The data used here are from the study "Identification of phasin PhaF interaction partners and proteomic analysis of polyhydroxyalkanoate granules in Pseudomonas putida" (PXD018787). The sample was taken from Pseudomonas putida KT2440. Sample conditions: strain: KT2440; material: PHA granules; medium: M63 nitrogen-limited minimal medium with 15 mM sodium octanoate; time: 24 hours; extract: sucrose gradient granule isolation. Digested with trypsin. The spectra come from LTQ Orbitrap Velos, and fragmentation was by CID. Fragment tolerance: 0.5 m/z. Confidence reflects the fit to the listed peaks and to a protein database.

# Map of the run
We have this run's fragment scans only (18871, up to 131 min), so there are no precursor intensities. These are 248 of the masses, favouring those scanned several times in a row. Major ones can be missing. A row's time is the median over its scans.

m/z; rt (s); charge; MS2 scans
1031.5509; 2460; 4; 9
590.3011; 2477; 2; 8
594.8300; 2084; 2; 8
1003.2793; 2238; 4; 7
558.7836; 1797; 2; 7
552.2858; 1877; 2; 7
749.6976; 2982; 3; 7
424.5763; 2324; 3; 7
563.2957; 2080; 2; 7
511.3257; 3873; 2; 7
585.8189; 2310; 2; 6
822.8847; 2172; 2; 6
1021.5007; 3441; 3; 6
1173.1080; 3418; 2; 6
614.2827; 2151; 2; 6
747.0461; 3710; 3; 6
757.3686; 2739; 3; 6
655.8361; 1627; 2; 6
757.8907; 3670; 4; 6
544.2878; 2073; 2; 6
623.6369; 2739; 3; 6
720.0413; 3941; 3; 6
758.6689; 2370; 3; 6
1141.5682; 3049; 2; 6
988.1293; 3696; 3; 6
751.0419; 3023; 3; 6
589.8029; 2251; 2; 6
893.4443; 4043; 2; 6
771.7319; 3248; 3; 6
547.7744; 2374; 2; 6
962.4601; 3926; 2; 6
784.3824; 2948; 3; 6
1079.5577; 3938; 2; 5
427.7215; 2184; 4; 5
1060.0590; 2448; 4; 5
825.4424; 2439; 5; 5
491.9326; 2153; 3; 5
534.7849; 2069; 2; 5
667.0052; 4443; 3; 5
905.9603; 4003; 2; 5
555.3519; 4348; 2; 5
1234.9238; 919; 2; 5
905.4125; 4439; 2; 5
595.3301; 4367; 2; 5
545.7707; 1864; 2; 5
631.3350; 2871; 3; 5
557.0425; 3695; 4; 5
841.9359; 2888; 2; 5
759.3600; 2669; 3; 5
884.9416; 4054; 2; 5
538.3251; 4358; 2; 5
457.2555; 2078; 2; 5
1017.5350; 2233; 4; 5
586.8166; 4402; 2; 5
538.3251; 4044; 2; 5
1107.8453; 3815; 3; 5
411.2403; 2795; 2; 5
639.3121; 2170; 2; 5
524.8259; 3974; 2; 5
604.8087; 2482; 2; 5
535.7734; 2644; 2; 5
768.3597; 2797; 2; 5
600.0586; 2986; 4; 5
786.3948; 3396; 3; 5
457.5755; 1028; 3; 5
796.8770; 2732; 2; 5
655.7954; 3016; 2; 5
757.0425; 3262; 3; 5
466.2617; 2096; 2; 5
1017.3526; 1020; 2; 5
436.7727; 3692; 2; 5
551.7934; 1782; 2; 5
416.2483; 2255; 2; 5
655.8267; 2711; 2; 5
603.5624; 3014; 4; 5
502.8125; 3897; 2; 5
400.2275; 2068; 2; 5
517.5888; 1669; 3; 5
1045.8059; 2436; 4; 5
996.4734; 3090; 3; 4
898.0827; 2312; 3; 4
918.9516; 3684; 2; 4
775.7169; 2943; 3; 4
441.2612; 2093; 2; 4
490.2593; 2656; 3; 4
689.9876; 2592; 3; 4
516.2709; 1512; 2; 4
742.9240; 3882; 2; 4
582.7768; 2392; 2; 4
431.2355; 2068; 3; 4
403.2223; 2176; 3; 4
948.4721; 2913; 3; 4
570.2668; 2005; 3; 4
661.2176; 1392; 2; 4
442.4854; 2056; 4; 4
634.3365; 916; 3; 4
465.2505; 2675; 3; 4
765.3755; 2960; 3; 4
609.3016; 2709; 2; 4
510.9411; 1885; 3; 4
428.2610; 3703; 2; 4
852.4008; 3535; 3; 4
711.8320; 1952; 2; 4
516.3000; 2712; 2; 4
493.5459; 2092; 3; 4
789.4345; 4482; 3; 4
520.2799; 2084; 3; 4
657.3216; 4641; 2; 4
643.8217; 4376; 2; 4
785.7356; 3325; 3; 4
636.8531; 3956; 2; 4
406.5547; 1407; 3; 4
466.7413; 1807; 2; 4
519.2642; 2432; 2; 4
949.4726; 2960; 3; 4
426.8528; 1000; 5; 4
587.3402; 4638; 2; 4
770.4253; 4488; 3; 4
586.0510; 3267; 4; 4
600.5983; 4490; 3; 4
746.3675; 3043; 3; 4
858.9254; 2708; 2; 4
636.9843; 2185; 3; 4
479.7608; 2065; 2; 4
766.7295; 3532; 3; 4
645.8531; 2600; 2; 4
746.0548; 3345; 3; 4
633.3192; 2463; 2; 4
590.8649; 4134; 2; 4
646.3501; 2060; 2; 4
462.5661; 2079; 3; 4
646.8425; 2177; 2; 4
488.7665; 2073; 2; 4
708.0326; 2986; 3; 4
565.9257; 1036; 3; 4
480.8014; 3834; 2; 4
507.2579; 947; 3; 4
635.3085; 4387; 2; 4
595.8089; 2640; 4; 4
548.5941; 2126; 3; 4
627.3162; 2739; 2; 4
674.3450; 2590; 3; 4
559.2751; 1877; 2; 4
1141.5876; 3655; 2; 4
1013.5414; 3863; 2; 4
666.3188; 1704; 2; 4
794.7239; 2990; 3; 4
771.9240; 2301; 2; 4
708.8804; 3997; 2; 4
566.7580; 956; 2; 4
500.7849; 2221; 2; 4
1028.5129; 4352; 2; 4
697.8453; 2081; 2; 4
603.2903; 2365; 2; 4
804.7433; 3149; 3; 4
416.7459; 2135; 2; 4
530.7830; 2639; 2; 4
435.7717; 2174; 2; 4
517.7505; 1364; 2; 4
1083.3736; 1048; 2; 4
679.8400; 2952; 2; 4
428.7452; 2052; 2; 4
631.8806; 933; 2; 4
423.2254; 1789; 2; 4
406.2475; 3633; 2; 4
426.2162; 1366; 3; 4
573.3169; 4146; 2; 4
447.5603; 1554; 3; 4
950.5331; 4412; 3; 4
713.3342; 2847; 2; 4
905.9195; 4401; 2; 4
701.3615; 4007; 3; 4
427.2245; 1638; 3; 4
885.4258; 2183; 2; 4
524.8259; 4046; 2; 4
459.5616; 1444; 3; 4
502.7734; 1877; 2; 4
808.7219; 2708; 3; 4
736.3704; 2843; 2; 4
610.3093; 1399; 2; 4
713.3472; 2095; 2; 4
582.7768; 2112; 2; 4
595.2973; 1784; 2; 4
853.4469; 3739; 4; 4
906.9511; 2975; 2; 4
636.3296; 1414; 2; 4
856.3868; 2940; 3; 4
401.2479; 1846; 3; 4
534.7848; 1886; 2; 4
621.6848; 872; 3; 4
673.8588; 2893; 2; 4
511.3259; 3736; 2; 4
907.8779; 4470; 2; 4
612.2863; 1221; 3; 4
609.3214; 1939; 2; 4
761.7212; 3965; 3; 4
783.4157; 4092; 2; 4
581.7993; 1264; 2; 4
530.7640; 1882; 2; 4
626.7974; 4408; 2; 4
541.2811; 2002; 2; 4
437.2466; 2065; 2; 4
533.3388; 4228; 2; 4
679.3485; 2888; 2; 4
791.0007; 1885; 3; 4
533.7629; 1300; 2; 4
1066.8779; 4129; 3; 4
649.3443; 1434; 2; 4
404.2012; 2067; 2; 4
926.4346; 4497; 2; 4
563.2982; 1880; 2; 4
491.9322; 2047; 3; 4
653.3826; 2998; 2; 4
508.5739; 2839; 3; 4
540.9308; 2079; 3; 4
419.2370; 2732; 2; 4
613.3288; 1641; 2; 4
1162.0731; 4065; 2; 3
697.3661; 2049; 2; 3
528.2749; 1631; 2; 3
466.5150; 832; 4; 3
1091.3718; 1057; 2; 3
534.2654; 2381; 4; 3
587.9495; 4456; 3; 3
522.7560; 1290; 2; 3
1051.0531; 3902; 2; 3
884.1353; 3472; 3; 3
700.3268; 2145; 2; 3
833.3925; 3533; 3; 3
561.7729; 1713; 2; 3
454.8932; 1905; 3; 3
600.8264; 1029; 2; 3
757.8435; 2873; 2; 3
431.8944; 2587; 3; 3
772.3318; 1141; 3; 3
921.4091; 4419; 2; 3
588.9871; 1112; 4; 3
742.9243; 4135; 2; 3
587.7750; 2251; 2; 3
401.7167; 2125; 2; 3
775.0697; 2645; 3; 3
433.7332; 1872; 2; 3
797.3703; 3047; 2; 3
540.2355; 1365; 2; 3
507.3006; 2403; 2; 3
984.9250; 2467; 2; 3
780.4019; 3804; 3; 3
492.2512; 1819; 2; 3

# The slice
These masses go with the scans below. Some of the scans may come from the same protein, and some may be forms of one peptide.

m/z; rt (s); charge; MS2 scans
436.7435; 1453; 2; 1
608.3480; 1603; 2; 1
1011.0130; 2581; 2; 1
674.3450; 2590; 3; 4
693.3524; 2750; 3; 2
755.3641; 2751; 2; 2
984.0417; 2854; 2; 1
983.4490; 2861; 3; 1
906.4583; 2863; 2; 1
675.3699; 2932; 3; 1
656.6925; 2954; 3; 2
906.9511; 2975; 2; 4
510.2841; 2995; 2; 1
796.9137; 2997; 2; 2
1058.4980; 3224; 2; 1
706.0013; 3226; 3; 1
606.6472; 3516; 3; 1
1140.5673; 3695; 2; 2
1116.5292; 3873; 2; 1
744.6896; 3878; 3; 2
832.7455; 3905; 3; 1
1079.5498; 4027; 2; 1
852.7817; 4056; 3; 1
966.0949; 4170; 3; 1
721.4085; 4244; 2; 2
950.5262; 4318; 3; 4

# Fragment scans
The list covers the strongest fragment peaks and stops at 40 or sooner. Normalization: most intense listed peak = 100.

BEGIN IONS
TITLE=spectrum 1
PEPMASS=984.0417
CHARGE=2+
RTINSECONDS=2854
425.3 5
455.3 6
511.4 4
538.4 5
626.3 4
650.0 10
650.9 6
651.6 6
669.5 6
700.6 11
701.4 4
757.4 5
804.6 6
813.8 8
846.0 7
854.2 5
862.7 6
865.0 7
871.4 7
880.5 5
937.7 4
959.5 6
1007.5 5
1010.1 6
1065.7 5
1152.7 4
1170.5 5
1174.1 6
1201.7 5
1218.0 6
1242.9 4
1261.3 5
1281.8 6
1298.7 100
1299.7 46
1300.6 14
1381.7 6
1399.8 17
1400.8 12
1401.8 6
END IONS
Sequence: LIDLLTPGNANAEEQLKK (confidence 99%)
Interpreted peaks: 455.3 b4, 650.0 y12++, 651.6 b6-H2O, 669.5 b6, 700.6 y13++, 757.4 y6-NH3, 813.8 y15++, 937.7 b9, 959.5 y8, 1201.7 y11, 1281.8 y12-NH3, 1298.7 y12, 1299.7 y12 isotope, 1381.7 y13-H2O, 1399.8 y13, 1400.8 y13 isotope

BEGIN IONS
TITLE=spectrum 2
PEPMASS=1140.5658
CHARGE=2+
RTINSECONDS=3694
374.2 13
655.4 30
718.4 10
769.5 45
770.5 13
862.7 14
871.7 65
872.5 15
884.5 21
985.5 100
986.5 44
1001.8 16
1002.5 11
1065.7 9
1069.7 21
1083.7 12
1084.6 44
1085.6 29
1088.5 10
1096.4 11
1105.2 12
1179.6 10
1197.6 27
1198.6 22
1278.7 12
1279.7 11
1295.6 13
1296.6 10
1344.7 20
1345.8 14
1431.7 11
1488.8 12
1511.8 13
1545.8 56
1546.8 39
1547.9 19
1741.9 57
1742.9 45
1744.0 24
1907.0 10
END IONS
Sequence: NYGGFPVGGSFLVTDNPAIAQR (confidence 99%)
Interpreted peaks: 374.2 y3, 655.4 y6, 718.4 b7-NH3, 769.5 y7, 770.5 y7 isotope, 862.7 y17-H2O++, 871.7 y17++, 884.5 y8, 985.5 y9, 986.5 y9 isotope, 1002.5 y20++, 1083.7 y21++, 1084.6 y10, 1085.6 y10 isotope, 1179.6 y11-H2O or b12-NH3, 1197.6 y11, 1198.6 y11 isotope, 1278.7 b13-NH3, 1279.7 b13-NH3 isotope, 1295.6 b13, 1296.6 b13 isotope, 1344.7 y12, 1345.8 y12 isotope, 1431.7 y13, 1488.8 y14, 1511.8 b15, 1545.8 y15, 1546.8 y15 isotope, 1741.9 y17, 1742.9 y17 isotope, 1907.0 b19

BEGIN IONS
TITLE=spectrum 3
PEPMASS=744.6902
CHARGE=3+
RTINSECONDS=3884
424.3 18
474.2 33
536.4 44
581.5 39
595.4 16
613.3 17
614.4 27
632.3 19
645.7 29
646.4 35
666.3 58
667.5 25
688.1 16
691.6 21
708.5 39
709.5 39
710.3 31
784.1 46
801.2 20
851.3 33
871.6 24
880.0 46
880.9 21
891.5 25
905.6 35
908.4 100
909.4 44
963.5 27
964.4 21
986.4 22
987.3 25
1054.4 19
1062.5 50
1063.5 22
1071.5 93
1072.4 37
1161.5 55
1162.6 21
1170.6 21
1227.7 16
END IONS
Sequence: SGDTLSAIAM[+15.9949]VVYGNANQYNK (confidence 99%)
Interpreted peaks: 424.3 y3, 474.2 b5, 536.4 y9++, 581.5 b12++, 614.4 b7-H2O, 632.3 b7, 666.3 y5, 667.5 y5 isotope, 691.6 b14++, 784.1 b16++, 801.2 y14++, 851.3 y7, 880.0 y16++, 891.5 y8-NH3, 908.4 y8, 909.4 y8 isotope, 963.5 b10, 964.4 b10 isotope, 986.4 b19++, 987.3 y18++, 1054.4 y9-NH3, 1062.5 b11, 1063.5 b11 isotope, 1071.5 y9, 1072.4 y9 isotope, 1161.5 b12, 1162.6 b12 isotope, 1170.6 y10

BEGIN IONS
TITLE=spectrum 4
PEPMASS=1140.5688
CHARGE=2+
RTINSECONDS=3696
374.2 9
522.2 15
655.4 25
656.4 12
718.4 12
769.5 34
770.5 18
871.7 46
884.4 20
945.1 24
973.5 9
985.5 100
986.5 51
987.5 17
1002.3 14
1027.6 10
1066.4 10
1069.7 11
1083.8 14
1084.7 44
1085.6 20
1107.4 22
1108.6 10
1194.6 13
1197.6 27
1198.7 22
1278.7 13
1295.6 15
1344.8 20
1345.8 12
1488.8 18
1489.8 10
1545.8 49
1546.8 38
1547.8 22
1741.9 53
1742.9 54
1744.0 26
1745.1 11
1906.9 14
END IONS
The same precursor as scan 2 and at about the same time. Shared peaks include scan 2's y11, y12, y14, y15, y17, y17++, y20++ and y21++.
Sequence: NYGGFPVGGSFLVTDNPAIAQR (confidence 99%)
Interpreted peaks: 374.2 y3, 522.2 b5-NH3, 655.4 y6, 656.4 y6 isotope, 718.4 b7-NH3, 769.5 y7, 770.5 y7 isotope, 871.7 y17++, 884.4 y8, 945.1 y18++, 973.5 y19++, 985.5 y9, 986.5 y9 isotope, 1002.3 y20++, 1066.4 b11-NH3, 1083.8 y21++, 1084.7 y10, 1085.6 y10 isotope, 1197.6 y11, 1198.7 y11 isotope, 1278.7 b13-NH3, 1295.6 b13, 1344.8 y12, 1345.8 y12 isotope, 1488.8 y14, 1489.8 y14 isotope, 1545.8 y15, 1546.8 y15 isotope, 1741.9 y17, 1742.9 y17 isotope, 1906.9 b19

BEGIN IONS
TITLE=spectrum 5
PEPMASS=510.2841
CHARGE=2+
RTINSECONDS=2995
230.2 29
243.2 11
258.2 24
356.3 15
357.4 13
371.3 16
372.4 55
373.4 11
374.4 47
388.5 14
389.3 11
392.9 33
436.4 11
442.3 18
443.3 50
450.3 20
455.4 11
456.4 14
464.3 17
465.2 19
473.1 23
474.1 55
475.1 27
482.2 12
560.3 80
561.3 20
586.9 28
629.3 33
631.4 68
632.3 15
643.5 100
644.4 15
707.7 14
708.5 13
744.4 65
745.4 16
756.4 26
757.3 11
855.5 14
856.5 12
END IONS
Sequence: QFLAWQVK (confidence 99%)
Interpreted peaks: 258.2 b2-H2O, 371.3 b3-H2O, 374.4 y3, 442.3 b4-H2O, 560.3 y4, 561.3 y4 isotope, 631.4 y5, 632.3 y5 isotope, 744.4 y6, 745.4 y6 isotope, 756.4 b6-H2O, 855.5 b7-H2O

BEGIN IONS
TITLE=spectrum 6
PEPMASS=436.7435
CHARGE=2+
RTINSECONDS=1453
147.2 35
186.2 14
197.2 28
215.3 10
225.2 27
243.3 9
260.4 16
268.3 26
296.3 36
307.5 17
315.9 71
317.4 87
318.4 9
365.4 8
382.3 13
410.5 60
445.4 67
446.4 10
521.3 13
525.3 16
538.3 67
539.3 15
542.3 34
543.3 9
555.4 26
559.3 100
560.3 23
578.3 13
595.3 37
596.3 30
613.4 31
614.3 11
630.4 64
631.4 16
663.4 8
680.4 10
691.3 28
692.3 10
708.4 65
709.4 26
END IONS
Sequence: ELANQGLK (confidence 99%)
Interpreted peaks: 147.2 y1, 215.3 a2, 225.2 b2-H2O, 243.3 b2 or y2-NH3, 260.4 y2, 296.3 b3-H2O, 315.9 y6++, 317.4 y3, 445.4 y4, 446.4 y4 isotope, 559.3 y5, 560.3 y5 isotope, 613.4 b6, 614.3 b6 isotope, 630.4 y6, 631.4 y6 isotope

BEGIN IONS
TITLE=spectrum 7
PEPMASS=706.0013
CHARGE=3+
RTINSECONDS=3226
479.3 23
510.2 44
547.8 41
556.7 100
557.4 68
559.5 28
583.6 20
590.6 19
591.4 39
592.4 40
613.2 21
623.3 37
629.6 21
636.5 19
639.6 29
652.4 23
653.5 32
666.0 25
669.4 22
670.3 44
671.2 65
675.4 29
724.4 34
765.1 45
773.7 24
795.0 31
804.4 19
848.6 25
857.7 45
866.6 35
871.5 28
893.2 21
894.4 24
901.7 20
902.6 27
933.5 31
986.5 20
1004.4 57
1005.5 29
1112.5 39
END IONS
Sequence: EALAGQSFEAPSGFTLTM[+15.9949]DK (confidence 99%)
Interpreted peaks: 510.2 y4, 556.7 y10++, 592.4 y11++, 623.3 y5, 724.4 y6, 773.7 y14++, 795.0 b16-H2O++, 804.4 b8, 866.6 y16++, 871.5 y7, 901.7 y17++, 933.5 b9, 986.5 b10-H2O, 1004.4 b10, 1005.5 b10 isotope, 1112.5 y10

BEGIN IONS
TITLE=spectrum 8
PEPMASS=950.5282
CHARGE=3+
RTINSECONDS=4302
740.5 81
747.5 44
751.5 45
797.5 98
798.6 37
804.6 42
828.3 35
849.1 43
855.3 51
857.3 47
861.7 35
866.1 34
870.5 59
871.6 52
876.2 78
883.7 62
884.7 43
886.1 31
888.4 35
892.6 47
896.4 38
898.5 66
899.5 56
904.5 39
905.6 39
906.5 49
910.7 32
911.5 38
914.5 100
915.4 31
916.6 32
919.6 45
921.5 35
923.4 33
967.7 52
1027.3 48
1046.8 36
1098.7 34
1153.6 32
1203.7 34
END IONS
Sequence: IILAAGNISGVASVEDQITVTGPVVQAAR (confidence 60%)
Interpreted peaks: 740.5 y7, 797.5 y8, 798.6 y8 isotope, 898.5 y9, 910.7 b10, 1027.3 b21++, 1098.7 y11

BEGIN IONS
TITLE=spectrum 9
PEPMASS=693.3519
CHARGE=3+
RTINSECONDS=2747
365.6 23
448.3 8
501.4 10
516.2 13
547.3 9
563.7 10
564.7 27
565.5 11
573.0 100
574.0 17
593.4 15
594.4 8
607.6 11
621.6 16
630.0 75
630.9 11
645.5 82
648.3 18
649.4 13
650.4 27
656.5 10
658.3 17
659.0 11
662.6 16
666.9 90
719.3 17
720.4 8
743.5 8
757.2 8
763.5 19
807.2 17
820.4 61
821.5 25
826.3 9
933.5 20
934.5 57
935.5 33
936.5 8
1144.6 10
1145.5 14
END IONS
Sequence: [+57.0215]-HVEAVGLGNPNITATVEGDK (confidence 45%); alternatively H[+57.0215]VEAVGLGNPNITATVEGDK (confidence 10%); alternatively HVE[+57.0215]AVGLGNPNITATVEGDK (confidence 10%)
Interpreted peaks (best match): 448.3 y4, 547.3 y5, 573.0 y11++, 593.4 b5, 594.4 b5 isotope, 630.0 y12++ or b12++, 648.3 y6, 650.4 b6, 658.3 y13++, 719.3 y7, 720.4 y7 isotope, 743.5 y15++, 763.5 b7, 807.2 b16-H2O++, 820.4 y8 or b8, 933.5 y9, 934.5 b9, 935.5 b9 isotope, 1144.6 y11, 1145.5 b11

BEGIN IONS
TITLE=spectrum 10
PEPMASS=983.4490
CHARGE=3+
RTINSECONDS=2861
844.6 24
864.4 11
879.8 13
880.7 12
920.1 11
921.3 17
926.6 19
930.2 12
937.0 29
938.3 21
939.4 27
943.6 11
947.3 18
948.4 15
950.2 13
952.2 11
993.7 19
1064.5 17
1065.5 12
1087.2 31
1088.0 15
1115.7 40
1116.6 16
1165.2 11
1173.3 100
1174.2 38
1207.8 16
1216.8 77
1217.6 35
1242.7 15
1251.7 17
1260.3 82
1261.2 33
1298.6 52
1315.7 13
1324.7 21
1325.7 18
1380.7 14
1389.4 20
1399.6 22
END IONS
Sequence: VAEESSN[+0.9840]GWNNAGTGHSALAELNYTPEK with an M+1 precursor (confidence 75%); alternatively VAEESSNGWN[+0.9840]NAGTGHSALAELNYTPEK with an M+1 precursor (confidence 5%)
Interpreted peaks (best match): 844.6 y16++, 864.4 y7, 879.8 y17++, 926.6 y26+++, 937.0 y18++, 1064.5 y9, 1065.5 y9 isotope, 1087.2 y20++, 1115.7 y21++, 1173.3 y22++, 1216.8 y23++, 1260.3 y24++ or b12, 1324.7 y25++, 1389.4 y26++

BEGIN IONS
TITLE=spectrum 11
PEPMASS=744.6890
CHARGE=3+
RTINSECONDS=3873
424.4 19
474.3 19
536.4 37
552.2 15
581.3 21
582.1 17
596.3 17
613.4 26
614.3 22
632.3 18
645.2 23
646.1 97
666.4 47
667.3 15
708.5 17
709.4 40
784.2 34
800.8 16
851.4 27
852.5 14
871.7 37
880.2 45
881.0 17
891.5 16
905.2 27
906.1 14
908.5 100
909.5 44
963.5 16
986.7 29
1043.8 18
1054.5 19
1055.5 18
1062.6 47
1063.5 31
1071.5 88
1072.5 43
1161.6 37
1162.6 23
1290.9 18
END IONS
The same precursor as scan 3 and at about the same time. Recurring here: scan 3's b19++, y5, y7, y8, y9, y9++, y14++ and y16++.
Sequence: SGDTLSAIAM[+15.9949]VVYGNANQYNK (confidence 99%)
Interpreted peaks: 474.3 b5, 536.4 y9++, 552.2 y4, 581.3 b12++, 632.3 b7, 666.4 y5, 667.3 y5 isotope, 784.2 b16++, 800.8 y14++, 851.4 y7, 852.5 y7 isotope, 880.2 y16++, 891.5 y8-NH3, 905.2 b18++, 908.5 y8, 909.5 y8 isotope, 963.5 b10, 986.7 b19++, 1043.8 b20++, 1054.5 y9-NH3, 1062.6 b11, 1063.5 b11 isotope, 1071.5 y9, 1072.5 y9 isotope, 1161.6 b12, 1162.6 b12 isotope

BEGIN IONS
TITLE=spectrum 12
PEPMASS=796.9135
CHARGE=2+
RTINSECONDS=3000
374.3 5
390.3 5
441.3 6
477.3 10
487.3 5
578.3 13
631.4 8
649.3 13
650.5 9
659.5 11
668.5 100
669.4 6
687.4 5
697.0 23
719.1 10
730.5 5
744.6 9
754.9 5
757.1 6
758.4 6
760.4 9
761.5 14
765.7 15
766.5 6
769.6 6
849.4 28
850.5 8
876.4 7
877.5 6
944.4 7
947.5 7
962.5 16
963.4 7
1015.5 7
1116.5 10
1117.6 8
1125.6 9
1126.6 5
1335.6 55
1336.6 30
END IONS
Sequence: [+57.0215]-VTPLYIAEATSTGGR (confidence 90%)
Interpreted peaks: 390.3 y4, 477.3 y5, 578.3 y6, 631.4 b5, 649.3 y7, 659.5 y13-H2O++, 668.5 y13++, 719.1 y14++, 744.6 b6, 760.4 y8-H2O, 849.4 y9, 850.5 y9 isotope, 962.5 y10, 963.4 y10 isotope, 1015.5 b9, 1116.5 b10, 1117.6 b10 isotope, 1125.6 y11, 1126.6 y11 isotope, 1335.6 y13, 1336.6 y13 isotope

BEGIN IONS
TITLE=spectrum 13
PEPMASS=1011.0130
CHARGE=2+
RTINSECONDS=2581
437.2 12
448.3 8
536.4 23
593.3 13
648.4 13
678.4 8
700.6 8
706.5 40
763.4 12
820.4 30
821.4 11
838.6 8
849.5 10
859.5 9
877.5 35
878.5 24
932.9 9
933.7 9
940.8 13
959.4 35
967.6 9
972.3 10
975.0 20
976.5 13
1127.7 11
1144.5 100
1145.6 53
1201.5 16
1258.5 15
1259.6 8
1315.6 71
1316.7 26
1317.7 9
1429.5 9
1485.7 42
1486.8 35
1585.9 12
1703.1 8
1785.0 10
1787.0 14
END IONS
Sequence: HVEAVGLGNPNITATVEGDK (confidence 99%)
Interpreted peaks: 437.2 b4, 448.3 y4, 536.4 b5, 593.3 b6, 648.4 y6, 678.4 a7, 706.5 b7, 763.4 b8, 820.4 y8, 821.4 y8 isotope, 849.5 a9, 859.5 b9-H2O, 877.5 b9, 878.5 b9 isotope, 1144.5 y11, 1145.6 y11 isotope, 1201.5 b12, 1258.5 y12, 1259.6 y12 isotope, 1315.6 y13, 1316.7 y13 isotope, 1485.7 y15, 1486.8 y15 isotope, 1703.1 b17, 1785.0 y18

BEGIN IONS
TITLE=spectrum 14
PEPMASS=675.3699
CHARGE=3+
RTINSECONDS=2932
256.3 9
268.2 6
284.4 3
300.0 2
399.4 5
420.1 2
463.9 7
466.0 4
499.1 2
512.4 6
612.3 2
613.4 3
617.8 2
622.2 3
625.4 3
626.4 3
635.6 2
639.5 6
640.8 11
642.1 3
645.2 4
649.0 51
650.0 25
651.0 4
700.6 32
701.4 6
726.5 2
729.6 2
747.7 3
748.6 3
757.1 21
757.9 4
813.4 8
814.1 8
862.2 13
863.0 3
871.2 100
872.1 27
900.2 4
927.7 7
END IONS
Sequence: [+57.0215]-LIDLLTPGNANAEEQLKK (confidence 35%)
Interpreted peaks: 256.3 a2, 284.4 b2, 399.4 b3, 512.4 b4, 625.4 b5, 640.8 y12-H2O++, 700.6 y13++, 726.5 b6, 757.1 y14++, 813.4 y15++, 862.2 y16-H2O++, 871.2 y16++, 927.7 y17++

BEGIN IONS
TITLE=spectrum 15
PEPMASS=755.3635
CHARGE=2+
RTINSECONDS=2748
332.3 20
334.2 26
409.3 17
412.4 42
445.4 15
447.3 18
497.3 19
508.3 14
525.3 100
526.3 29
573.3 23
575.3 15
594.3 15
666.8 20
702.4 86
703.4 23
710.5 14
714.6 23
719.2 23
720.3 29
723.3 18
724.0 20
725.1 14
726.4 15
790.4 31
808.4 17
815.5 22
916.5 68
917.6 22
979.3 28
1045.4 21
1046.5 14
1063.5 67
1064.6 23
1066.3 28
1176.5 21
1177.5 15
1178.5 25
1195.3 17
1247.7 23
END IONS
Sequence: DM[+15.9949]ALM[+15.9949]TIEQINAK (confidence 99%)
Interpreted peaks: 332.3 y3, 334.2 b3, 445.4 y4, 447.3 b4, 573.3 y5, 594.3 b5, 702.4 y6, 703.4 y6 isotope, 790.4 b7-H2O, 808.4 b7, 815.5 y7, 916.5 y8, 917.6 y8 isotope, 1063.5 y9, 1064.6 y9 isotope, 1176.5 y10, 1177.5 y10 isotope, 1178.5 b10, 1247.7 y11

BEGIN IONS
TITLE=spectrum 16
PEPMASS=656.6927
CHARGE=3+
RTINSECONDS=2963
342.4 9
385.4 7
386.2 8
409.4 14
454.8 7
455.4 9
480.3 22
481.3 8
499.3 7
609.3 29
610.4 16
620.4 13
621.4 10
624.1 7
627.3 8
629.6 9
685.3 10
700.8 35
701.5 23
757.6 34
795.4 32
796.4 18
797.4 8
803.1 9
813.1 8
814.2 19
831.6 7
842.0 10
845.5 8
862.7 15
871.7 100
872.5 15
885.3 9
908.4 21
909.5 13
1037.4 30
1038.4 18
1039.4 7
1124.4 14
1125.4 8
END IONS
Compared with scan 1, this peptide measures about 0.99 Da heavier. Shared peaks include scan 1's b4, y13++ and y15++.
Sequence: LIDLLTPGN[+0.9840]ANAEEQLKK (confidence 50%); alternatively LIDLLTPGNAN[+0.9840]AEEQLKK (confidence 25%)
Interpreted peaks (best match): 342.4 b3, 455.4 b4, 480.3 y8++, 700.8 y13++, 757.6 y14++, 814.2 y15++, 845.5 y7, 862.7 y16-H2O++, 871.7 y16++

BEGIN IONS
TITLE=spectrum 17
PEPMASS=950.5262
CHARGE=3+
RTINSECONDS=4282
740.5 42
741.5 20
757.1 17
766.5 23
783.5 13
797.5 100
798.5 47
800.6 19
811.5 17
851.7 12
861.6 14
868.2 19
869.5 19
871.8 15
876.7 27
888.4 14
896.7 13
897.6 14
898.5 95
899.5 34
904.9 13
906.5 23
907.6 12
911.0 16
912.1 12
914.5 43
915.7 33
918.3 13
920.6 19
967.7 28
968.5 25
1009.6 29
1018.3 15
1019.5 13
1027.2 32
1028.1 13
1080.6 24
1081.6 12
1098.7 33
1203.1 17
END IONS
Sequence: IILAAGNISGVASVEDQITVTGPVVQAAR (confidence 90%)
Interpreted peaks: 740.5 y7, 741.5 y7 isotope, 766.5 b8, 797.5 y8, 798.5 y8 isotope, 876.7 b18++ or y17-H2O++, 898.5 y9, 899.5 y9 isotope, 967.7 b20-H2O++, 1009.6 b11, 1027.2 b21++, 1080.6 b12, 1098.7 y11

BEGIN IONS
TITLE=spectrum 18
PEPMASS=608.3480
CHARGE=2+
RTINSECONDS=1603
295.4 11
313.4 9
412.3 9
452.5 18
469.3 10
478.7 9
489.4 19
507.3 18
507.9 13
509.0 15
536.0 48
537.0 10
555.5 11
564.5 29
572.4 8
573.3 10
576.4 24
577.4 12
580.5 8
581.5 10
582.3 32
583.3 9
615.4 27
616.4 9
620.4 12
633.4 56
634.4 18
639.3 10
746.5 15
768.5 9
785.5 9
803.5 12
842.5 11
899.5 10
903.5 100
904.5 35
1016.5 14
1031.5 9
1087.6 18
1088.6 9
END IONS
Sequence: KALPADTSITAK (confidence 90%)
Interpreted peaks: 295.4 b3-H2O, 313.4 b3, 452.5 y9++, 509.0 y10++, 620.4 y6, 903.5 y9, 904.5 y9 isotope, 1016.5 y10, 1087.6 y11, 1088.6 y11 isotope

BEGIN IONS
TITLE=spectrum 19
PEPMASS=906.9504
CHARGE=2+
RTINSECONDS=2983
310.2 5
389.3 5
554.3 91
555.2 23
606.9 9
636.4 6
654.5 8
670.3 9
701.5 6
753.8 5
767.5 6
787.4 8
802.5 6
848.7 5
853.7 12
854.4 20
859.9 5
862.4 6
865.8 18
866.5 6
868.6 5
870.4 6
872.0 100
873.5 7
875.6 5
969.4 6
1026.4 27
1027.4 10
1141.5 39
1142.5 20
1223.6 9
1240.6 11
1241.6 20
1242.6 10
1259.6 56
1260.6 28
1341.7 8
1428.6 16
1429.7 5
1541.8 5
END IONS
Sequence: TAVISTVN[+0.9840]GDSNVPFYK (confidence 99%)
Interpreted peaks: 310.2 y2, 554.3 y4, 636.4 y5-NH3, 654.5 b7-H2O, 767.5 y6, 787.4 b8, 854.4 y7, 969.4 y8, 1026.4 y9, 1027.4 y9 isotope, 1141.5 y10, 1223.6 y11-NH3, 1240.6 y11, 1241.6 b13-H2O, 1242.6 b13-H2O isotope, 1259.6 b13, 1260.6 b13 isotope, 1341.7 y12, 1428.6 y13, 1429.7 y13 isotope, 1541.8 y14

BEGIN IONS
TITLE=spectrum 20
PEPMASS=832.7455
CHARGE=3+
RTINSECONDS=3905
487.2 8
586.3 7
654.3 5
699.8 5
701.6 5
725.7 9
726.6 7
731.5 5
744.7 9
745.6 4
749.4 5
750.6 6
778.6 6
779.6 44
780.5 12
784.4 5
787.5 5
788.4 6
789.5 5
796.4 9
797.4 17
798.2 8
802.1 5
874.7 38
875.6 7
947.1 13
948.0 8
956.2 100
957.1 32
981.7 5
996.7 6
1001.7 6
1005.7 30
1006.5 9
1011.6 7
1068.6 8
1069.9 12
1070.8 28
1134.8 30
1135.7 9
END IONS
Sequence: DIEEVYTPFGHADYQTIVASIK (confidence 90%)
Interpreted peaks: 487.2 b4, 586.3 b5, 731.5 y7, 749.4 b6, 874.7 y16++, 956.2 y17++, 1005.7 y18++, 1069.9 y19++, 1134.8 y20++

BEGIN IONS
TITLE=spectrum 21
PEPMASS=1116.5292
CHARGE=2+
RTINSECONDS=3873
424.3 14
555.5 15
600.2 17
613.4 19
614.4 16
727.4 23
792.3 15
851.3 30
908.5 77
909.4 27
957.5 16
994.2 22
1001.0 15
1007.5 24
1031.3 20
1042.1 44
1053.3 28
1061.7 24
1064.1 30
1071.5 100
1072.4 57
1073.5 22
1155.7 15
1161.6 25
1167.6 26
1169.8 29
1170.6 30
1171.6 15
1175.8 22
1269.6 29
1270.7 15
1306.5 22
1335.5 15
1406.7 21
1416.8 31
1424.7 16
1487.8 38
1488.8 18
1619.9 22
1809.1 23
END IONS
The same neutral mass as scan 11, at another charge and at about the same time. The peaks in common include that scan's b12, y7, y8 and y9.
Sequence: SGDTLSAIAM[+15.9949]VVYGNANQYNK (confidence 90%)
Interpreted peaks: 424.3 y3, 727.4 b8-H2O, 851.3 y7, 908.5 y8, 909.4 y8 isotope, 1064.1 y20-H2O++, 1071.5 y9, 1072.4 y9 isotope, 1161.6 b12, 1170.6 y10, 1171.6 y10 isotope, 1269.6 y11, 1270.7 y11 isotope, 1416.8 y12, 1487.8 y13, 1488.8 y13 isotope

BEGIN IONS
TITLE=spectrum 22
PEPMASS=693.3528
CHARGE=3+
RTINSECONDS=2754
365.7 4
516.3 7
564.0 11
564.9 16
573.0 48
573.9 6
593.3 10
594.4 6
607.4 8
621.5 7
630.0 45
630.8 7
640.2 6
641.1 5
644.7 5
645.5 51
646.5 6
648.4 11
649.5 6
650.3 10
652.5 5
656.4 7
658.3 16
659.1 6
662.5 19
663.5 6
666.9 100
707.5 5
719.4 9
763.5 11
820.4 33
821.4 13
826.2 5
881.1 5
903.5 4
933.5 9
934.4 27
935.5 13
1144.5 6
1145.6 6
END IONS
Relative to scan 13, the neutral mass is about 57.03 Da heavier. The peaks in common include that scan's y6 and y11. Shifted by that mass: that scan's b5 to 593.3, b6 to 650.3, b7 to 763.5, b9 to 934.4.
Sequence: [+57.0215]-HVEAVGLGNPNITATVEGDK (confidence 55%); alternatively H[+57.0215]VEAVGLGNPNITATVEGDK (confidence 10%); alternatively HVE[+57.0215]AVGLGNPNITATVEGDK (confidence 5%)
Interpreted peaks (best match): 516.3 b10++, 573.0 y11++, 593.3 b5, 630.0 y12++ or b12++, 648.4 y6, 650.3 b6, 658.3 y13++, 719.4 y7, 763.5 b7, 820.4 y8 or b8, 933.5 y9, 934.4 b9, 935.5 b9 isotope, 1144.5 y11, 1145.6 b11

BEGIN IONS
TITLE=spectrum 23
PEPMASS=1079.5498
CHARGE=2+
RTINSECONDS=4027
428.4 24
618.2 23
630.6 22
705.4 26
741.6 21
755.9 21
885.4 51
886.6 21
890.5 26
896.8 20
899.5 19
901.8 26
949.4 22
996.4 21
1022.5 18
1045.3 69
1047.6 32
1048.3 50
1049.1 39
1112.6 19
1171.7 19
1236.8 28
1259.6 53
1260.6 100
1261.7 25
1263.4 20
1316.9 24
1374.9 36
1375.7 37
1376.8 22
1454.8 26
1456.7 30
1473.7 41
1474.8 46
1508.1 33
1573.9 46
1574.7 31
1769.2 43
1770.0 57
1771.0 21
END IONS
Sequence: M[+15.9949]LEPVVVDPASNWPLFAEK (confidence 90%)
Interpreted peaks: 630.6 y11++, 885.4 y16++, 890.5 y7, 899.5 b8, 949.4 y17++, 996.4 b9, 1259.6 y11, 1374.9 y12, 1454.8 b13, 1456.7 y13-NH3, 1473.7 y13, 1474.8 y13 isotope, 1769.2 y16, 1770.0 y16 isotope

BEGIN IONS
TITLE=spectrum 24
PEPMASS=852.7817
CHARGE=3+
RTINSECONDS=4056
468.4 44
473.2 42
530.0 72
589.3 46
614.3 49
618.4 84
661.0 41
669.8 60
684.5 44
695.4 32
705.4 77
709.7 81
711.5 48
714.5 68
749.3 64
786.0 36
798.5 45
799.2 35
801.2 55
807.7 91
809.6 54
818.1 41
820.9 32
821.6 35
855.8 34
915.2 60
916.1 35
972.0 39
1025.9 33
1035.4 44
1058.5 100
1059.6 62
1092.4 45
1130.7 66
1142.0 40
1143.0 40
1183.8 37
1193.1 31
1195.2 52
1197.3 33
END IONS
Sequence: DGSIAGLLGASPGASTAAPIM[+15.9949]LDVLN[+0.9840]K (confidence 70%); alternatively DGSIAGLLGASPGASTAAPIM[+15.9949]LDVLNK with an M+1 precursor (confidence 10%)
Interpreted peaks (best match): 589.3 y5, 614.3 b7, 695.4 y13++, 749.3 b18++, 972.0 y20++, 1130.7 y10, 1193.1 y25++

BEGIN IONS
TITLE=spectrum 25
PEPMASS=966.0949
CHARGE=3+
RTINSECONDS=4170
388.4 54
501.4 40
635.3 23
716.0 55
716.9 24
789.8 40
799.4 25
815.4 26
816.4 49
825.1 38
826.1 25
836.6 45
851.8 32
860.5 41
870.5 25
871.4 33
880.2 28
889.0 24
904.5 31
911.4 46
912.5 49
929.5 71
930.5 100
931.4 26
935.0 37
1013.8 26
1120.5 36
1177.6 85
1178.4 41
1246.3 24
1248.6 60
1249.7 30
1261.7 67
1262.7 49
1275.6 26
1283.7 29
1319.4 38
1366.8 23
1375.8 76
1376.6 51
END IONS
Sequence: ELGGAGGDGTNPEQM[+15.9949]FAAGYSAC[+47.9847]FIGALK (confidence 40%)
Interpreted peaks: 388.4 y4, 501.4 y5, 716.0 b15++, 789.8 b16++, 799.4 y7, 815.4 b10, 825.1 b17++, 860.5 b18++, 870.5 y8, 871.4 y16++, 889.0 b19++, 911.4 b11-H2O, 929.5 b11, 1013.8 b21++, 1120.5 y10 or y21++, 1177.6 y11, 1178.4 y11 isotope, 1246.3 b25-H2O++, 1248.6 y12, 1249.7 y12 isotope, 1283.7 b26++, 1319.4 b27++, 1366.8 b28-H2O++, 1375.8 b28++

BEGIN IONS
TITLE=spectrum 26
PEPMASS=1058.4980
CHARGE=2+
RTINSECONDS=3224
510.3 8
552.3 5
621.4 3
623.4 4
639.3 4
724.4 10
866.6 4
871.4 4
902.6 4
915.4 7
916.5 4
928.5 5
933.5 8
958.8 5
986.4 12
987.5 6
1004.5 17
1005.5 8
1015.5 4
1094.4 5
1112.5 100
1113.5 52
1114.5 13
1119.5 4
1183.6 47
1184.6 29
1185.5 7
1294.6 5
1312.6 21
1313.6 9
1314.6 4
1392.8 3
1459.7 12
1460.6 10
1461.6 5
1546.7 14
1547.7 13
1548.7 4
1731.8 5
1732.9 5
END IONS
The same neutral mass as scan 7, in a different charge state and at about the same time. The peaks in common include that scan's b9, b10, y4, y5, y6, y7, y10 and y16++.
Sequence: EALAGQSFEAPSGFTLTM[+15.9949]DK (confidence 99%)
Interpreted peaks: 510.3 y4, 552.3 b6-H2O, 623.4 y5, 639.3 b7-H2O, 724.4 y6, 866.6 y16++, 871.4 y7, 915.4 b9-H2O, 928.5 y8, 933.5 b9, 958.8 y18++, 986.4 b10-H2O, 1004.5 b10, 1005.5 b10 isotope, 1015.5 y9, 1094.4 y10-H2O, 1112.5 y10, 1113.5 y10 isotope, 1183.6 y11, 1184.6 y11 isotope, 1294.6 y12-H2O, 1312.6 y12, 1313.6 y12 isotope, 1392.8 b14, 1459.7 y13, 1460.6 y13 isotope, 1546.7 y14, 1547.7 y14 isotope, 1731.8 y16, 1732.9 y16 isotope

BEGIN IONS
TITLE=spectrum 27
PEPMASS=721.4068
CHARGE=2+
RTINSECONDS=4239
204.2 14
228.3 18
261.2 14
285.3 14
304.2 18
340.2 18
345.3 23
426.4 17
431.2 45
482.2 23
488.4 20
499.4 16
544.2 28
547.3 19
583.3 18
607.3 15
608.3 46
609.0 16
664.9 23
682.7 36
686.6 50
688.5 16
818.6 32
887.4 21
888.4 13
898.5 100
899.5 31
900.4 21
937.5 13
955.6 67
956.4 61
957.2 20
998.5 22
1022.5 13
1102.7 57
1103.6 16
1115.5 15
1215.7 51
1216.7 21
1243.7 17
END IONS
Sequence: LILFGPFATFSTK (confidence 99%)
Interpreted peaks: 340.2 b3, 482.2 y4, 544.2 b5, 583.3 y5, 608.3 y11++, 664.9 y12++, 898.5 y8, 899.5 y8 isotope, 937.5 y9-H2O, 955.6 y9, 1102.7 y10, 1103.6 y10 isotope, 1215.7 y11, 1216.7 y11 isotope

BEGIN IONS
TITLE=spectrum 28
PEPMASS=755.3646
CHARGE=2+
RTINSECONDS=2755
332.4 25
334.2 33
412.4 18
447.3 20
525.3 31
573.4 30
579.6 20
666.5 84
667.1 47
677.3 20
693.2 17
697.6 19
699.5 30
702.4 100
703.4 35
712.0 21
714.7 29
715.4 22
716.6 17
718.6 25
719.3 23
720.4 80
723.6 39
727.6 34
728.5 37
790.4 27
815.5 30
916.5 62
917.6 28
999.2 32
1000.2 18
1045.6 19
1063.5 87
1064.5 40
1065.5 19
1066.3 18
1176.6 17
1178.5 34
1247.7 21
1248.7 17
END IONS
Same precursor as scan 15 and at about the same time. The peaks in common include that scan's y3, y5, y6, y7, y8, y9, y10 and y11.
Sequence: DM[+15.9949]ALM[+15.9949]TIEQINAK (confidence 99%)
Interpreted peaks: 332.4 y3, 334.2 b3, 447.3 b4, 573.4 y5, 677.3 b6-H2O, 702.4 y6, 703.4 y6 isotope, 790.4 b7-H2O, 815.5 y7, 916.5 y8, 917.6 y8 isotope, 1045.6 y9-H2O, 1063.5 y9, 1064.5 y9 isotope, 1176.6 y10, 1178.5 b10, 1247.7 y11, 1248.7 y11 isotope

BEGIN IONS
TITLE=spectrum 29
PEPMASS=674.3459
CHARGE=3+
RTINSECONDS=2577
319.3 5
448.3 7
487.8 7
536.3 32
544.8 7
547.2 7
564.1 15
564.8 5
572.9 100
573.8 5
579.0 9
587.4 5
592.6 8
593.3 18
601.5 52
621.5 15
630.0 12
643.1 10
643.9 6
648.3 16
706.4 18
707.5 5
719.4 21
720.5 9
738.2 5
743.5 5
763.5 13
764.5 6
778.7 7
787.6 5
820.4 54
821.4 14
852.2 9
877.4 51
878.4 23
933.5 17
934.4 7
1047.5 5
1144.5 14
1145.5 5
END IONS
The same neutral mass as scan 13, in a different charge state and at about the same time. The peaks in common include that scan's b6, b7, b8, b9, y4, y6, y8 and y11.
Sequence: HVEAVGLGNPNITATVEGDK (confidence 99%)
Interpreted peaks: 448.3 y4, 487.8 b10++, 536.3 b5, 544.8 b11++, 547.2 y5, 572.9 y11++, 592.6 b12-H2O++, 593.3 b6, 601.5 b12++, 630.0 y12++, 643.1 b13-H2O++, 648.3 y6, 706.4 b7, 707.5 b7 isotope, 719.4 y7, 720.5 y7 isotope, 738.2 b15++, 743.5 y15++, 763.5 b8, 764.5 b8 isotope, 778.7 b16-H2O++, 787.6 b16++, 820.4 y8, 821.4 y8 isotope, 852.2 b17++, 877.4 b9, 878.4 b9 isotope, 933.5 y9, 934.4 y9 isotope, 1047.5 y10, 1144.5 y11, 1145.5 y11 isotope

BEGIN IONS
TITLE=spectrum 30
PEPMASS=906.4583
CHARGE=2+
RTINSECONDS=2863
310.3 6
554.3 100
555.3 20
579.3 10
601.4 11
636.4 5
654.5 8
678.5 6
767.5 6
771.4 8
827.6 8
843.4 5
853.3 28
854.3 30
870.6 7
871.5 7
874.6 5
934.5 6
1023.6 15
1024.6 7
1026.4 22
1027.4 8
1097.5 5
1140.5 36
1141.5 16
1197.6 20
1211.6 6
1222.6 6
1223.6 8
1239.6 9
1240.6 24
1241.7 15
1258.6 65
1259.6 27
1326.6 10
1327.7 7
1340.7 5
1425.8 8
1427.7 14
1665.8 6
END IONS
Relative to scan 19, this peptide measures about 0.98 Da lighter. Recurring here: that scan's y2, y4, y6, y7 and y9.
Sequence: TAVISTVNGDSNVPFYK (confidence 99%)
Interpreted peaks: 310.3 y2, 554.3 y4, 636.4 y5-NH3, 654.5 b7-H2O, 767.5 y6, 843.4 b9, 854.3 y7, 1026.4 y9, 1140.5 y10, 1222.6 y11-NH3, 1239.6 y11, 1240.6 b13-H2O, 1241.7 b13-H2O isotope, 1258.6 b13, 1259.6 b13 isotope, 1340.7 y12, 1427.7 y13, 1665.8 b16

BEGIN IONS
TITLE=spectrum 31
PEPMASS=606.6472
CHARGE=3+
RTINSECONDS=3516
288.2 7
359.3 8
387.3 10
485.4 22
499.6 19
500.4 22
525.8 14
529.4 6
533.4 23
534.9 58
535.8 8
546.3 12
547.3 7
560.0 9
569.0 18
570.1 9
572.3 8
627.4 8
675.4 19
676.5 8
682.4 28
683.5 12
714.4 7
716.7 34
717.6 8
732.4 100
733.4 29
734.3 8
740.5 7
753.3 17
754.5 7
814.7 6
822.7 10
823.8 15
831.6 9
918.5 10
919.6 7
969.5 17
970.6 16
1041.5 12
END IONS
Sequence: ATDVPVVAFSVGEEELR (confidence 99%)
Interpreted peaks: 387.3 b4, 485.4 b10-H2O++, 529.4 y4-NH3, 533.4 y9++, 534.9 b11-H2O++, 546.3 y4, 560.0 y10-H2O++, 569.0 y10++, 572.3 b12++, 675.4 y5, 676.5 y5 isotope, 682.4 b7, 683.5 b7 isotope, 714.4 y6-H2O, 716.7 y13++, 732.4 y6, 733.4 y6 isotope, 822.7 b16++, 823.8 y15++, 831.6 y7, 918.5 y8, 919.6 y8 isotope

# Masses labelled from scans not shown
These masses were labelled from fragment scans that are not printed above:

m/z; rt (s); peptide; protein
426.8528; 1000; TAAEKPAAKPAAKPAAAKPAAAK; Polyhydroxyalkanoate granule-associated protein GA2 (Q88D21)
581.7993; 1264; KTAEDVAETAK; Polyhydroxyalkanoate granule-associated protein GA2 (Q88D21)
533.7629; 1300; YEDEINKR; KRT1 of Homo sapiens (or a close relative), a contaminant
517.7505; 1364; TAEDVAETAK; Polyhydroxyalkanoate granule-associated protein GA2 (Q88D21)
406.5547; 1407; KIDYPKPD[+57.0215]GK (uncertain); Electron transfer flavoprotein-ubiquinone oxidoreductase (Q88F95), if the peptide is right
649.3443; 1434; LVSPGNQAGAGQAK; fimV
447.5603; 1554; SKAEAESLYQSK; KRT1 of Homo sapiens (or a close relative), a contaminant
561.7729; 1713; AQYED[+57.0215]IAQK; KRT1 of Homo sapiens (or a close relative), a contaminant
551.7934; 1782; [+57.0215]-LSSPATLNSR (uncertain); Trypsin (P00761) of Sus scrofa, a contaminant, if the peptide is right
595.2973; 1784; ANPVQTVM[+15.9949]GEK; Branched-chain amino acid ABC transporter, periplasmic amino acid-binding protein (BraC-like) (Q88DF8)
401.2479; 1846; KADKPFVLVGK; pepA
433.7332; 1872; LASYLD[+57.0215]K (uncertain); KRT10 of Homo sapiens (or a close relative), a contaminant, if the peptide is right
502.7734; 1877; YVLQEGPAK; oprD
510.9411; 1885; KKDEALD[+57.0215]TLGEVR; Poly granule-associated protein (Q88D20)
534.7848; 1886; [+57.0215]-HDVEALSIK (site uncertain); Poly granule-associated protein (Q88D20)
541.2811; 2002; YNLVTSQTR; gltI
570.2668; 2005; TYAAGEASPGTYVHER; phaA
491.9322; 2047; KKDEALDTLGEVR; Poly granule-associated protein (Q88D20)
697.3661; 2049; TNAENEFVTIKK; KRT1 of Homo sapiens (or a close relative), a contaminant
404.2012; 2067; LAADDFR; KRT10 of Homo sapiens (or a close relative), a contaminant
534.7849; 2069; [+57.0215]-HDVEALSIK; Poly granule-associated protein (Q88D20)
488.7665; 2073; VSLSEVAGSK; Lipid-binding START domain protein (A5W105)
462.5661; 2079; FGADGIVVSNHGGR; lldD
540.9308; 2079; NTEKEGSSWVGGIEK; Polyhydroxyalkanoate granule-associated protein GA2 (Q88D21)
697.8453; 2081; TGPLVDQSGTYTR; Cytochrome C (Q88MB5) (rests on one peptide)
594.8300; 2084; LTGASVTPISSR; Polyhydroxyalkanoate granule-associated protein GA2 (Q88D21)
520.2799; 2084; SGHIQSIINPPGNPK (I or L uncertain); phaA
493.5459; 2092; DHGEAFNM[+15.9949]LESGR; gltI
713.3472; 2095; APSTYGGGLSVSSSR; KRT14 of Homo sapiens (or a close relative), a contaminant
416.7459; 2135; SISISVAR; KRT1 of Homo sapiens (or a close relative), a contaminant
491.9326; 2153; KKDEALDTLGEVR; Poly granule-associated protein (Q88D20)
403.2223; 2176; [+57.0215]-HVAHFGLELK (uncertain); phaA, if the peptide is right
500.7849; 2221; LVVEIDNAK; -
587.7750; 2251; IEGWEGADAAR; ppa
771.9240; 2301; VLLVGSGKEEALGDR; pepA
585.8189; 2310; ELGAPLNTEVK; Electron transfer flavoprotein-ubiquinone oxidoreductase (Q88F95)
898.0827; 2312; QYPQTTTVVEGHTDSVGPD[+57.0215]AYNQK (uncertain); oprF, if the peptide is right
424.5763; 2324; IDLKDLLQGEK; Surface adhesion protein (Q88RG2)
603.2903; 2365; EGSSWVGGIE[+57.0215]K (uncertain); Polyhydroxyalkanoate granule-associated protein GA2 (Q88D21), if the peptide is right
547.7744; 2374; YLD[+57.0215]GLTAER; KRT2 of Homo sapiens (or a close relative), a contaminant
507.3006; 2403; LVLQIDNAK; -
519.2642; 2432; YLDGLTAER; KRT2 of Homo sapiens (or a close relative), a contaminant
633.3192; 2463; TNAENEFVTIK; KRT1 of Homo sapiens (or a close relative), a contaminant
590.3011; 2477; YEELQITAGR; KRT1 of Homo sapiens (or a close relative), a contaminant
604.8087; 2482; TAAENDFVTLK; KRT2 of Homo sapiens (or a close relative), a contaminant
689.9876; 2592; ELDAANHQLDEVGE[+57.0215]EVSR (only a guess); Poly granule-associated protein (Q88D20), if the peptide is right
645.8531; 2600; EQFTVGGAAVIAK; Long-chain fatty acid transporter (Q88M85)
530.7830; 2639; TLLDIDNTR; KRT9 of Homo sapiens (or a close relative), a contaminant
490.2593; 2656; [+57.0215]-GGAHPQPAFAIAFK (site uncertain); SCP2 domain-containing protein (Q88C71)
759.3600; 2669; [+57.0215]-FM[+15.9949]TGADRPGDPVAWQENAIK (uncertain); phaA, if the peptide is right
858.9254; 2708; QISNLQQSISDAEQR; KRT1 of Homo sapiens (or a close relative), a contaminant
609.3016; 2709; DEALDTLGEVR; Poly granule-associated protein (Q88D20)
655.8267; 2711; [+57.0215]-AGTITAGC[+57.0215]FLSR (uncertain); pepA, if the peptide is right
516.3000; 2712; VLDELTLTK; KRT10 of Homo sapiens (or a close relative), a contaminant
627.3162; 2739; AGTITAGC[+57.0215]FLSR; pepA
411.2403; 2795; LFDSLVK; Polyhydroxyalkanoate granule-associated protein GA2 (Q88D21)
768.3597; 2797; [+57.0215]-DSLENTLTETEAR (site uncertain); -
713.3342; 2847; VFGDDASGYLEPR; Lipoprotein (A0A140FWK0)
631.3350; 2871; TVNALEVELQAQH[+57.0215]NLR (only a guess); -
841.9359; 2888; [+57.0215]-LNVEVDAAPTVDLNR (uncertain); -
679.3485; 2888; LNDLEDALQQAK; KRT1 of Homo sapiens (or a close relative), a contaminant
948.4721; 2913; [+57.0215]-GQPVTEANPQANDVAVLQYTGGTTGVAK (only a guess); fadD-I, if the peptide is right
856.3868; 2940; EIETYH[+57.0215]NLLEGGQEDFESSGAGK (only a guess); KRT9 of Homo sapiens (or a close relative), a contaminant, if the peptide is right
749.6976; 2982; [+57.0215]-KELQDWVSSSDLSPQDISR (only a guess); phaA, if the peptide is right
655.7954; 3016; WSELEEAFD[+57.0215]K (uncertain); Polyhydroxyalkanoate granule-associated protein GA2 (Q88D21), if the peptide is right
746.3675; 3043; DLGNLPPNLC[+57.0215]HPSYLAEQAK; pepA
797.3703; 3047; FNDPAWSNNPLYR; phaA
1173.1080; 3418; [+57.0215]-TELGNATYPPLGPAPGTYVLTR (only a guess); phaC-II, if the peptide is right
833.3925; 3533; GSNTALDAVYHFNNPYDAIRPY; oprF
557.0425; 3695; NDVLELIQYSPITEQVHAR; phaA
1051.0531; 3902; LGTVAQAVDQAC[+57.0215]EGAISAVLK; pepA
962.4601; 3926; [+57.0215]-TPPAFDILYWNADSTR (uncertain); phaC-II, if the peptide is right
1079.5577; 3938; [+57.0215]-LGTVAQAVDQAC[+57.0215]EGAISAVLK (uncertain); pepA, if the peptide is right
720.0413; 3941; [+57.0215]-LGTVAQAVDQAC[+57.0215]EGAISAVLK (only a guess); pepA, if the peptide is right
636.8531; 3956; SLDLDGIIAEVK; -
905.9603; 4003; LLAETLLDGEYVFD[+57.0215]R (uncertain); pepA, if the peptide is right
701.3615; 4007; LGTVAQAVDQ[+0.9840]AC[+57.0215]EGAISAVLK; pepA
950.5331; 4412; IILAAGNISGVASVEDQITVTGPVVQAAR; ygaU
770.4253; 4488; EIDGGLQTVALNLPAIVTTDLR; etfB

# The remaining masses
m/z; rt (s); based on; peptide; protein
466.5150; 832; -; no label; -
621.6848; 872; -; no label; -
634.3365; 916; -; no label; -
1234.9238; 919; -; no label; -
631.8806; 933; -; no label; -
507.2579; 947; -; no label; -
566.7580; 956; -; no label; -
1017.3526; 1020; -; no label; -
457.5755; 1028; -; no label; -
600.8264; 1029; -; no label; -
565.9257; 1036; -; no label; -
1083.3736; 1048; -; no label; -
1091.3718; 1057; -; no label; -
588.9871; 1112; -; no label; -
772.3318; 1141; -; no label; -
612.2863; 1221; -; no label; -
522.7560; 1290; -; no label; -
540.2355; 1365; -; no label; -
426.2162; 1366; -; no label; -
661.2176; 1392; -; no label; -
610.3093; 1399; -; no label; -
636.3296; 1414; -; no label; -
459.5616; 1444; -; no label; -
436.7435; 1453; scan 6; ELANQGLK; urtA
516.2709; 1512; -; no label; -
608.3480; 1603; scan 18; KALPADTSITAK; ohr
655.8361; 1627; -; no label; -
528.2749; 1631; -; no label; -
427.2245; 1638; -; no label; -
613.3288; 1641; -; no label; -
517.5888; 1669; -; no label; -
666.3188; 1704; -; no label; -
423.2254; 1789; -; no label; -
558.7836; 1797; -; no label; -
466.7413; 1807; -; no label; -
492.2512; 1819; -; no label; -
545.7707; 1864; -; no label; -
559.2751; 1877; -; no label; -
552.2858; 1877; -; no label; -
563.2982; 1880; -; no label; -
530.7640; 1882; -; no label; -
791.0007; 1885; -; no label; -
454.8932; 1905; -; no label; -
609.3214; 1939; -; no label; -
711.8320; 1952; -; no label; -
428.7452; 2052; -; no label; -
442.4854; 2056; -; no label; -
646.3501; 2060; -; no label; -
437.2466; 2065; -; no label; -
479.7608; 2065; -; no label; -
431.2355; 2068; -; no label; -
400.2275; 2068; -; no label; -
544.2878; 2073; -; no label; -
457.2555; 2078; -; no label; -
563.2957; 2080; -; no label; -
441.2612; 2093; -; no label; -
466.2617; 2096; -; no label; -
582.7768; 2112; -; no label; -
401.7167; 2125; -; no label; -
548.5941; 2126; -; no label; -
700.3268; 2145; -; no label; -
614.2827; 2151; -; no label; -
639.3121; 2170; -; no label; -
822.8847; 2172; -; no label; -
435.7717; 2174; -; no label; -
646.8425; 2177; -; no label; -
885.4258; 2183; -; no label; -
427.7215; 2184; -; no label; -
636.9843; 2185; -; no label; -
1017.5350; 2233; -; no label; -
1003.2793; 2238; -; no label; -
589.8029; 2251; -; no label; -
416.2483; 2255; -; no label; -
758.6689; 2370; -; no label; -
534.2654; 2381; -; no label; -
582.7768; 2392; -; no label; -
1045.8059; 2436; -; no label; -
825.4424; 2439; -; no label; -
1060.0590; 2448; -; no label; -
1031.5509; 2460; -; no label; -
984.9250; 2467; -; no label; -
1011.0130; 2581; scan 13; HVEAVGLGNPNITATVEGDK; ygaU
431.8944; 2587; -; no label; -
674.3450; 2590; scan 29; HVEAVGLGNPNITATVEGDK; ygaU
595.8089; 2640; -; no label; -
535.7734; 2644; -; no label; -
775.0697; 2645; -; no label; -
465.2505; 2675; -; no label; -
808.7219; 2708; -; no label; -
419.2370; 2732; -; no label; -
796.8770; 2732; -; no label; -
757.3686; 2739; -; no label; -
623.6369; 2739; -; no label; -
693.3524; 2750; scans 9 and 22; [+57.0215]-HVEAVGLGNPNITATVEGDK (uncertain); ygaU, if the peptide is right
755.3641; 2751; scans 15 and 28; DM[+15.9949]ALM[+15.9949]TIEQINAK; urtA
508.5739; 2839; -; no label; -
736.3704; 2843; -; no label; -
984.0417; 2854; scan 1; LIDLLTPGNANAEEQLKK; ygaU
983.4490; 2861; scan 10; VAEESSN[+0.9840]GWNNAGTGHSALAELNYTPEK with an M+1 precursor (uncertain); mqo3
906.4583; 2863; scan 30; TAVISTVNGDSNVPFYK; urtA
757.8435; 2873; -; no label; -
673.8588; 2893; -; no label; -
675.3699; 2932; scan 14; [+57.0215]-LIDLLTPGNANAEEQLKK (only a guess); ygaU, if the peptide is right
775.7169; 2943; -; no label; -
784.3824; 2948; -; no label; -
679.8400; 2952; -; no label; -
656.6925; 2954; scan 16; LIDLLTPGN[+0.9840]ANAEEQLKK (uncertain); ygaU, if the peptide is right
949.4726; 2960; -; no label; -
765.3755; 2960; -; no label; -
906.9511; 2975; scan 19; TAVISTVN[+0.9840]GDSNVPFYK; urtA
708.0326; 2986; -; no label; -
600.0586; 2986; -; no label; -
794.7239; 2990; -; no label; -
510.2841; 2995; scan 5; QFLAWQVK; mqo3
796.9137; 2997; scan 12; [+57.0215]-VTPLYIAEATSTGGR; ohr
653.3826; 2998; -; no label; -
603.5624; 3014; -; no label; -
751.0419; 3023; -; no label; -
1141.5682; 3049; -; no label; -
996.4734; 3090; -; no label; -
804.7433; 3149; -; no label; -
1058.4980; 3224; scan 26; EALAGQSFEAPSGFTLTM[+15.9949]DK; urtA
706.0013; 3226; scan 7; EALAGQSFEAPSGFTLTM[+15.9949]DK; urtA
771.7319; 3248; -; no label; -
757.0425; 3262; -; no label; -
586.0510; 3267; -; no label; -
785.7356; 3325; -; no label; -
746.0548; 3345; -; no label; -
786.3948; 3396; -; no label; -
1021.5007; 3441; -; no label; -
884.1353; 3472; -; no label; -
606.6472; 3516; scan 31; ATDVPVVAFSVGEEELR; urtA
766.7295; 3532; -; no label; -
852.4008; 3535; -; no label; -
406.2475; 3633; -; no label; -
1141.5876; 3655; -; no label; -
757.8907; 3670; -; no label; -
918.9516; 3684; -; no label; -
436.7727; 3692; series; probably a PEG-type polymer or detergent, in a series 44.026 Da apart in neutral mass; -
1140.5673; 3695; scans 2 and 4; NYGGFPVGGSFLVTDNPAIAQR; mqo3
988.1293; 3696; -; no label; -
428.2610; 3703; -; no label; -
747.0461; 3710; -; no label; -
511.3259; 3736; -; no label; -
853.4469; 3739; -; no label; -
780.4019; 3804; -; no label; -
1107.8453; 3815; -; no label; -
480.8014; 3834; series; probably a PEG-type polymer or detergent, in a series 44.026 Da apart in neutral mass; -
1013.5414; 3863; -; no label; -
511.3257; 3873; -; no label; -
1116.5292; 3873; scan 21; SGDTLSAIAM[+15.9949]VVYGNANQYNK; ygaU
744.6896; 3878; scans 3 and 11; SGDTLSAIAM[+15.9949]VVYGNANQYNK; ygaU
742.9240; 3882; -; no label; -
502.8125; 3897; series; probably a PEG-type polymer or detergent, in a series 44.026 Da apart in neutral mass; -
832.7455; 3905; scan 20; DIEEVYTPFGHADYQTIVASIK; urtA
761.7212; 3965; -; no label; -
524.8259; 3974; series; probably a PEG-type polymer or detergent, in a series 44.026 Da apart in neutral mass; -
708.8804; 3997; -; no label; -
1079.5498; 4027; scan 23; M[+15.9949]LEPVVVDPASNWPLFAEK; urtA
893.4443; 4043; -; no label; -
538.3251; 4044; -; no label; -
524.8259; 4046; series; probably a PEG-type polymer or detergent, in a series 44.026 Da apart in neutral mass; -
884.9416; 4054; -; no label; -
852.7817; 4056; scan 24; DGSIAGLLGASPGASTAAPIM[+15.9949]LDVLN[+0.9840]K (uncertain); mqo3
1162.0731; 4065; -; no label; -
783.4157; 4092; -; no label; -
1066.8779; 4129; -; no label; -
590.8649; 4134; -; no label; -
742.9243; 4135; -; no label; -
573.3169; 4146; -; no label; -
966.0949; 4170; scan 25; ELGGAGGDGTNPEQM[+15.9949]FAAGYSAC[+47.9847]FIGALK (only a guess); ohr, if the peptide is right
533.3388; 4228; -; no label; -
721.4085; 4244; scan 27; LILFGPFATFSTK; mqo3
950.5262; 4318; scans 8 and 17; IILAAGNISGVASVEDQITVTGPVVQAAR; ygaU
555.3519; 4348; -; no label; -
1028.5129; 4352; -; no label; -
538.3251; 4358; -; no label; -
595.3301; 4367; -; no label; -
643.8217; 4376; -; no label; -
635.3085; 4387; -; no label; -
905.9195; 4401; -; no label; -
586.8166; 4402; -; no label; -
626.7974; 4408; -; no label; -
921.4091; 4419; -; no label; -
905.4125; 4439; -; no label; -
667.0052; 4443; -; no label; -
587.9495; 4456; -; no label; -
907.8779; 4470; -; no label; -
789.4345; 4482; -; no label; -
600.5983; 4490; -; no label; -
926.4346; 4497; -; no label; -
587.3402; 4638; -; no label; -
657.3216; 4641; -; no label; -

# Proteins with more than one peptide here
- Scans 1, 3, 11, 13, 17, 21 and 29: 4 peptides of Potassium binding protein Kbp (ygaU, Q88R76). These scans cover residues 14-51, 67-95 and 101-121 of its 146 residues. Scans 8, 9, 14, 16 and 22 may belong here too.
- Scans 2, 4, 5, 10, 24 and 27: 5 peptides of Probable malate:quinone oxidoreductase 3 (mqo3, Q88IS4). These scans cover residues 67-94, 115-122, 284-305, 336-348 and 444-470 of its 539 residues.
- Scans 6, 7, 15, 19, 20, 23, 26, 28, 30 and 31: 7 peptides of Urea ABC transporter, periplasmic protein (urtA, Q88DI4). These scans cover residues 52-64, 71-89, 199-220, 228-269 and 349-368 of its 421 residues.
- Scans 12 and 18: 2 peptides of Organic hydroperoxide resistance protein (ohr, Q88LR9). These scans cover residues 4-18 and 74-85 of its 142 residues. Scan 25 may belong here too.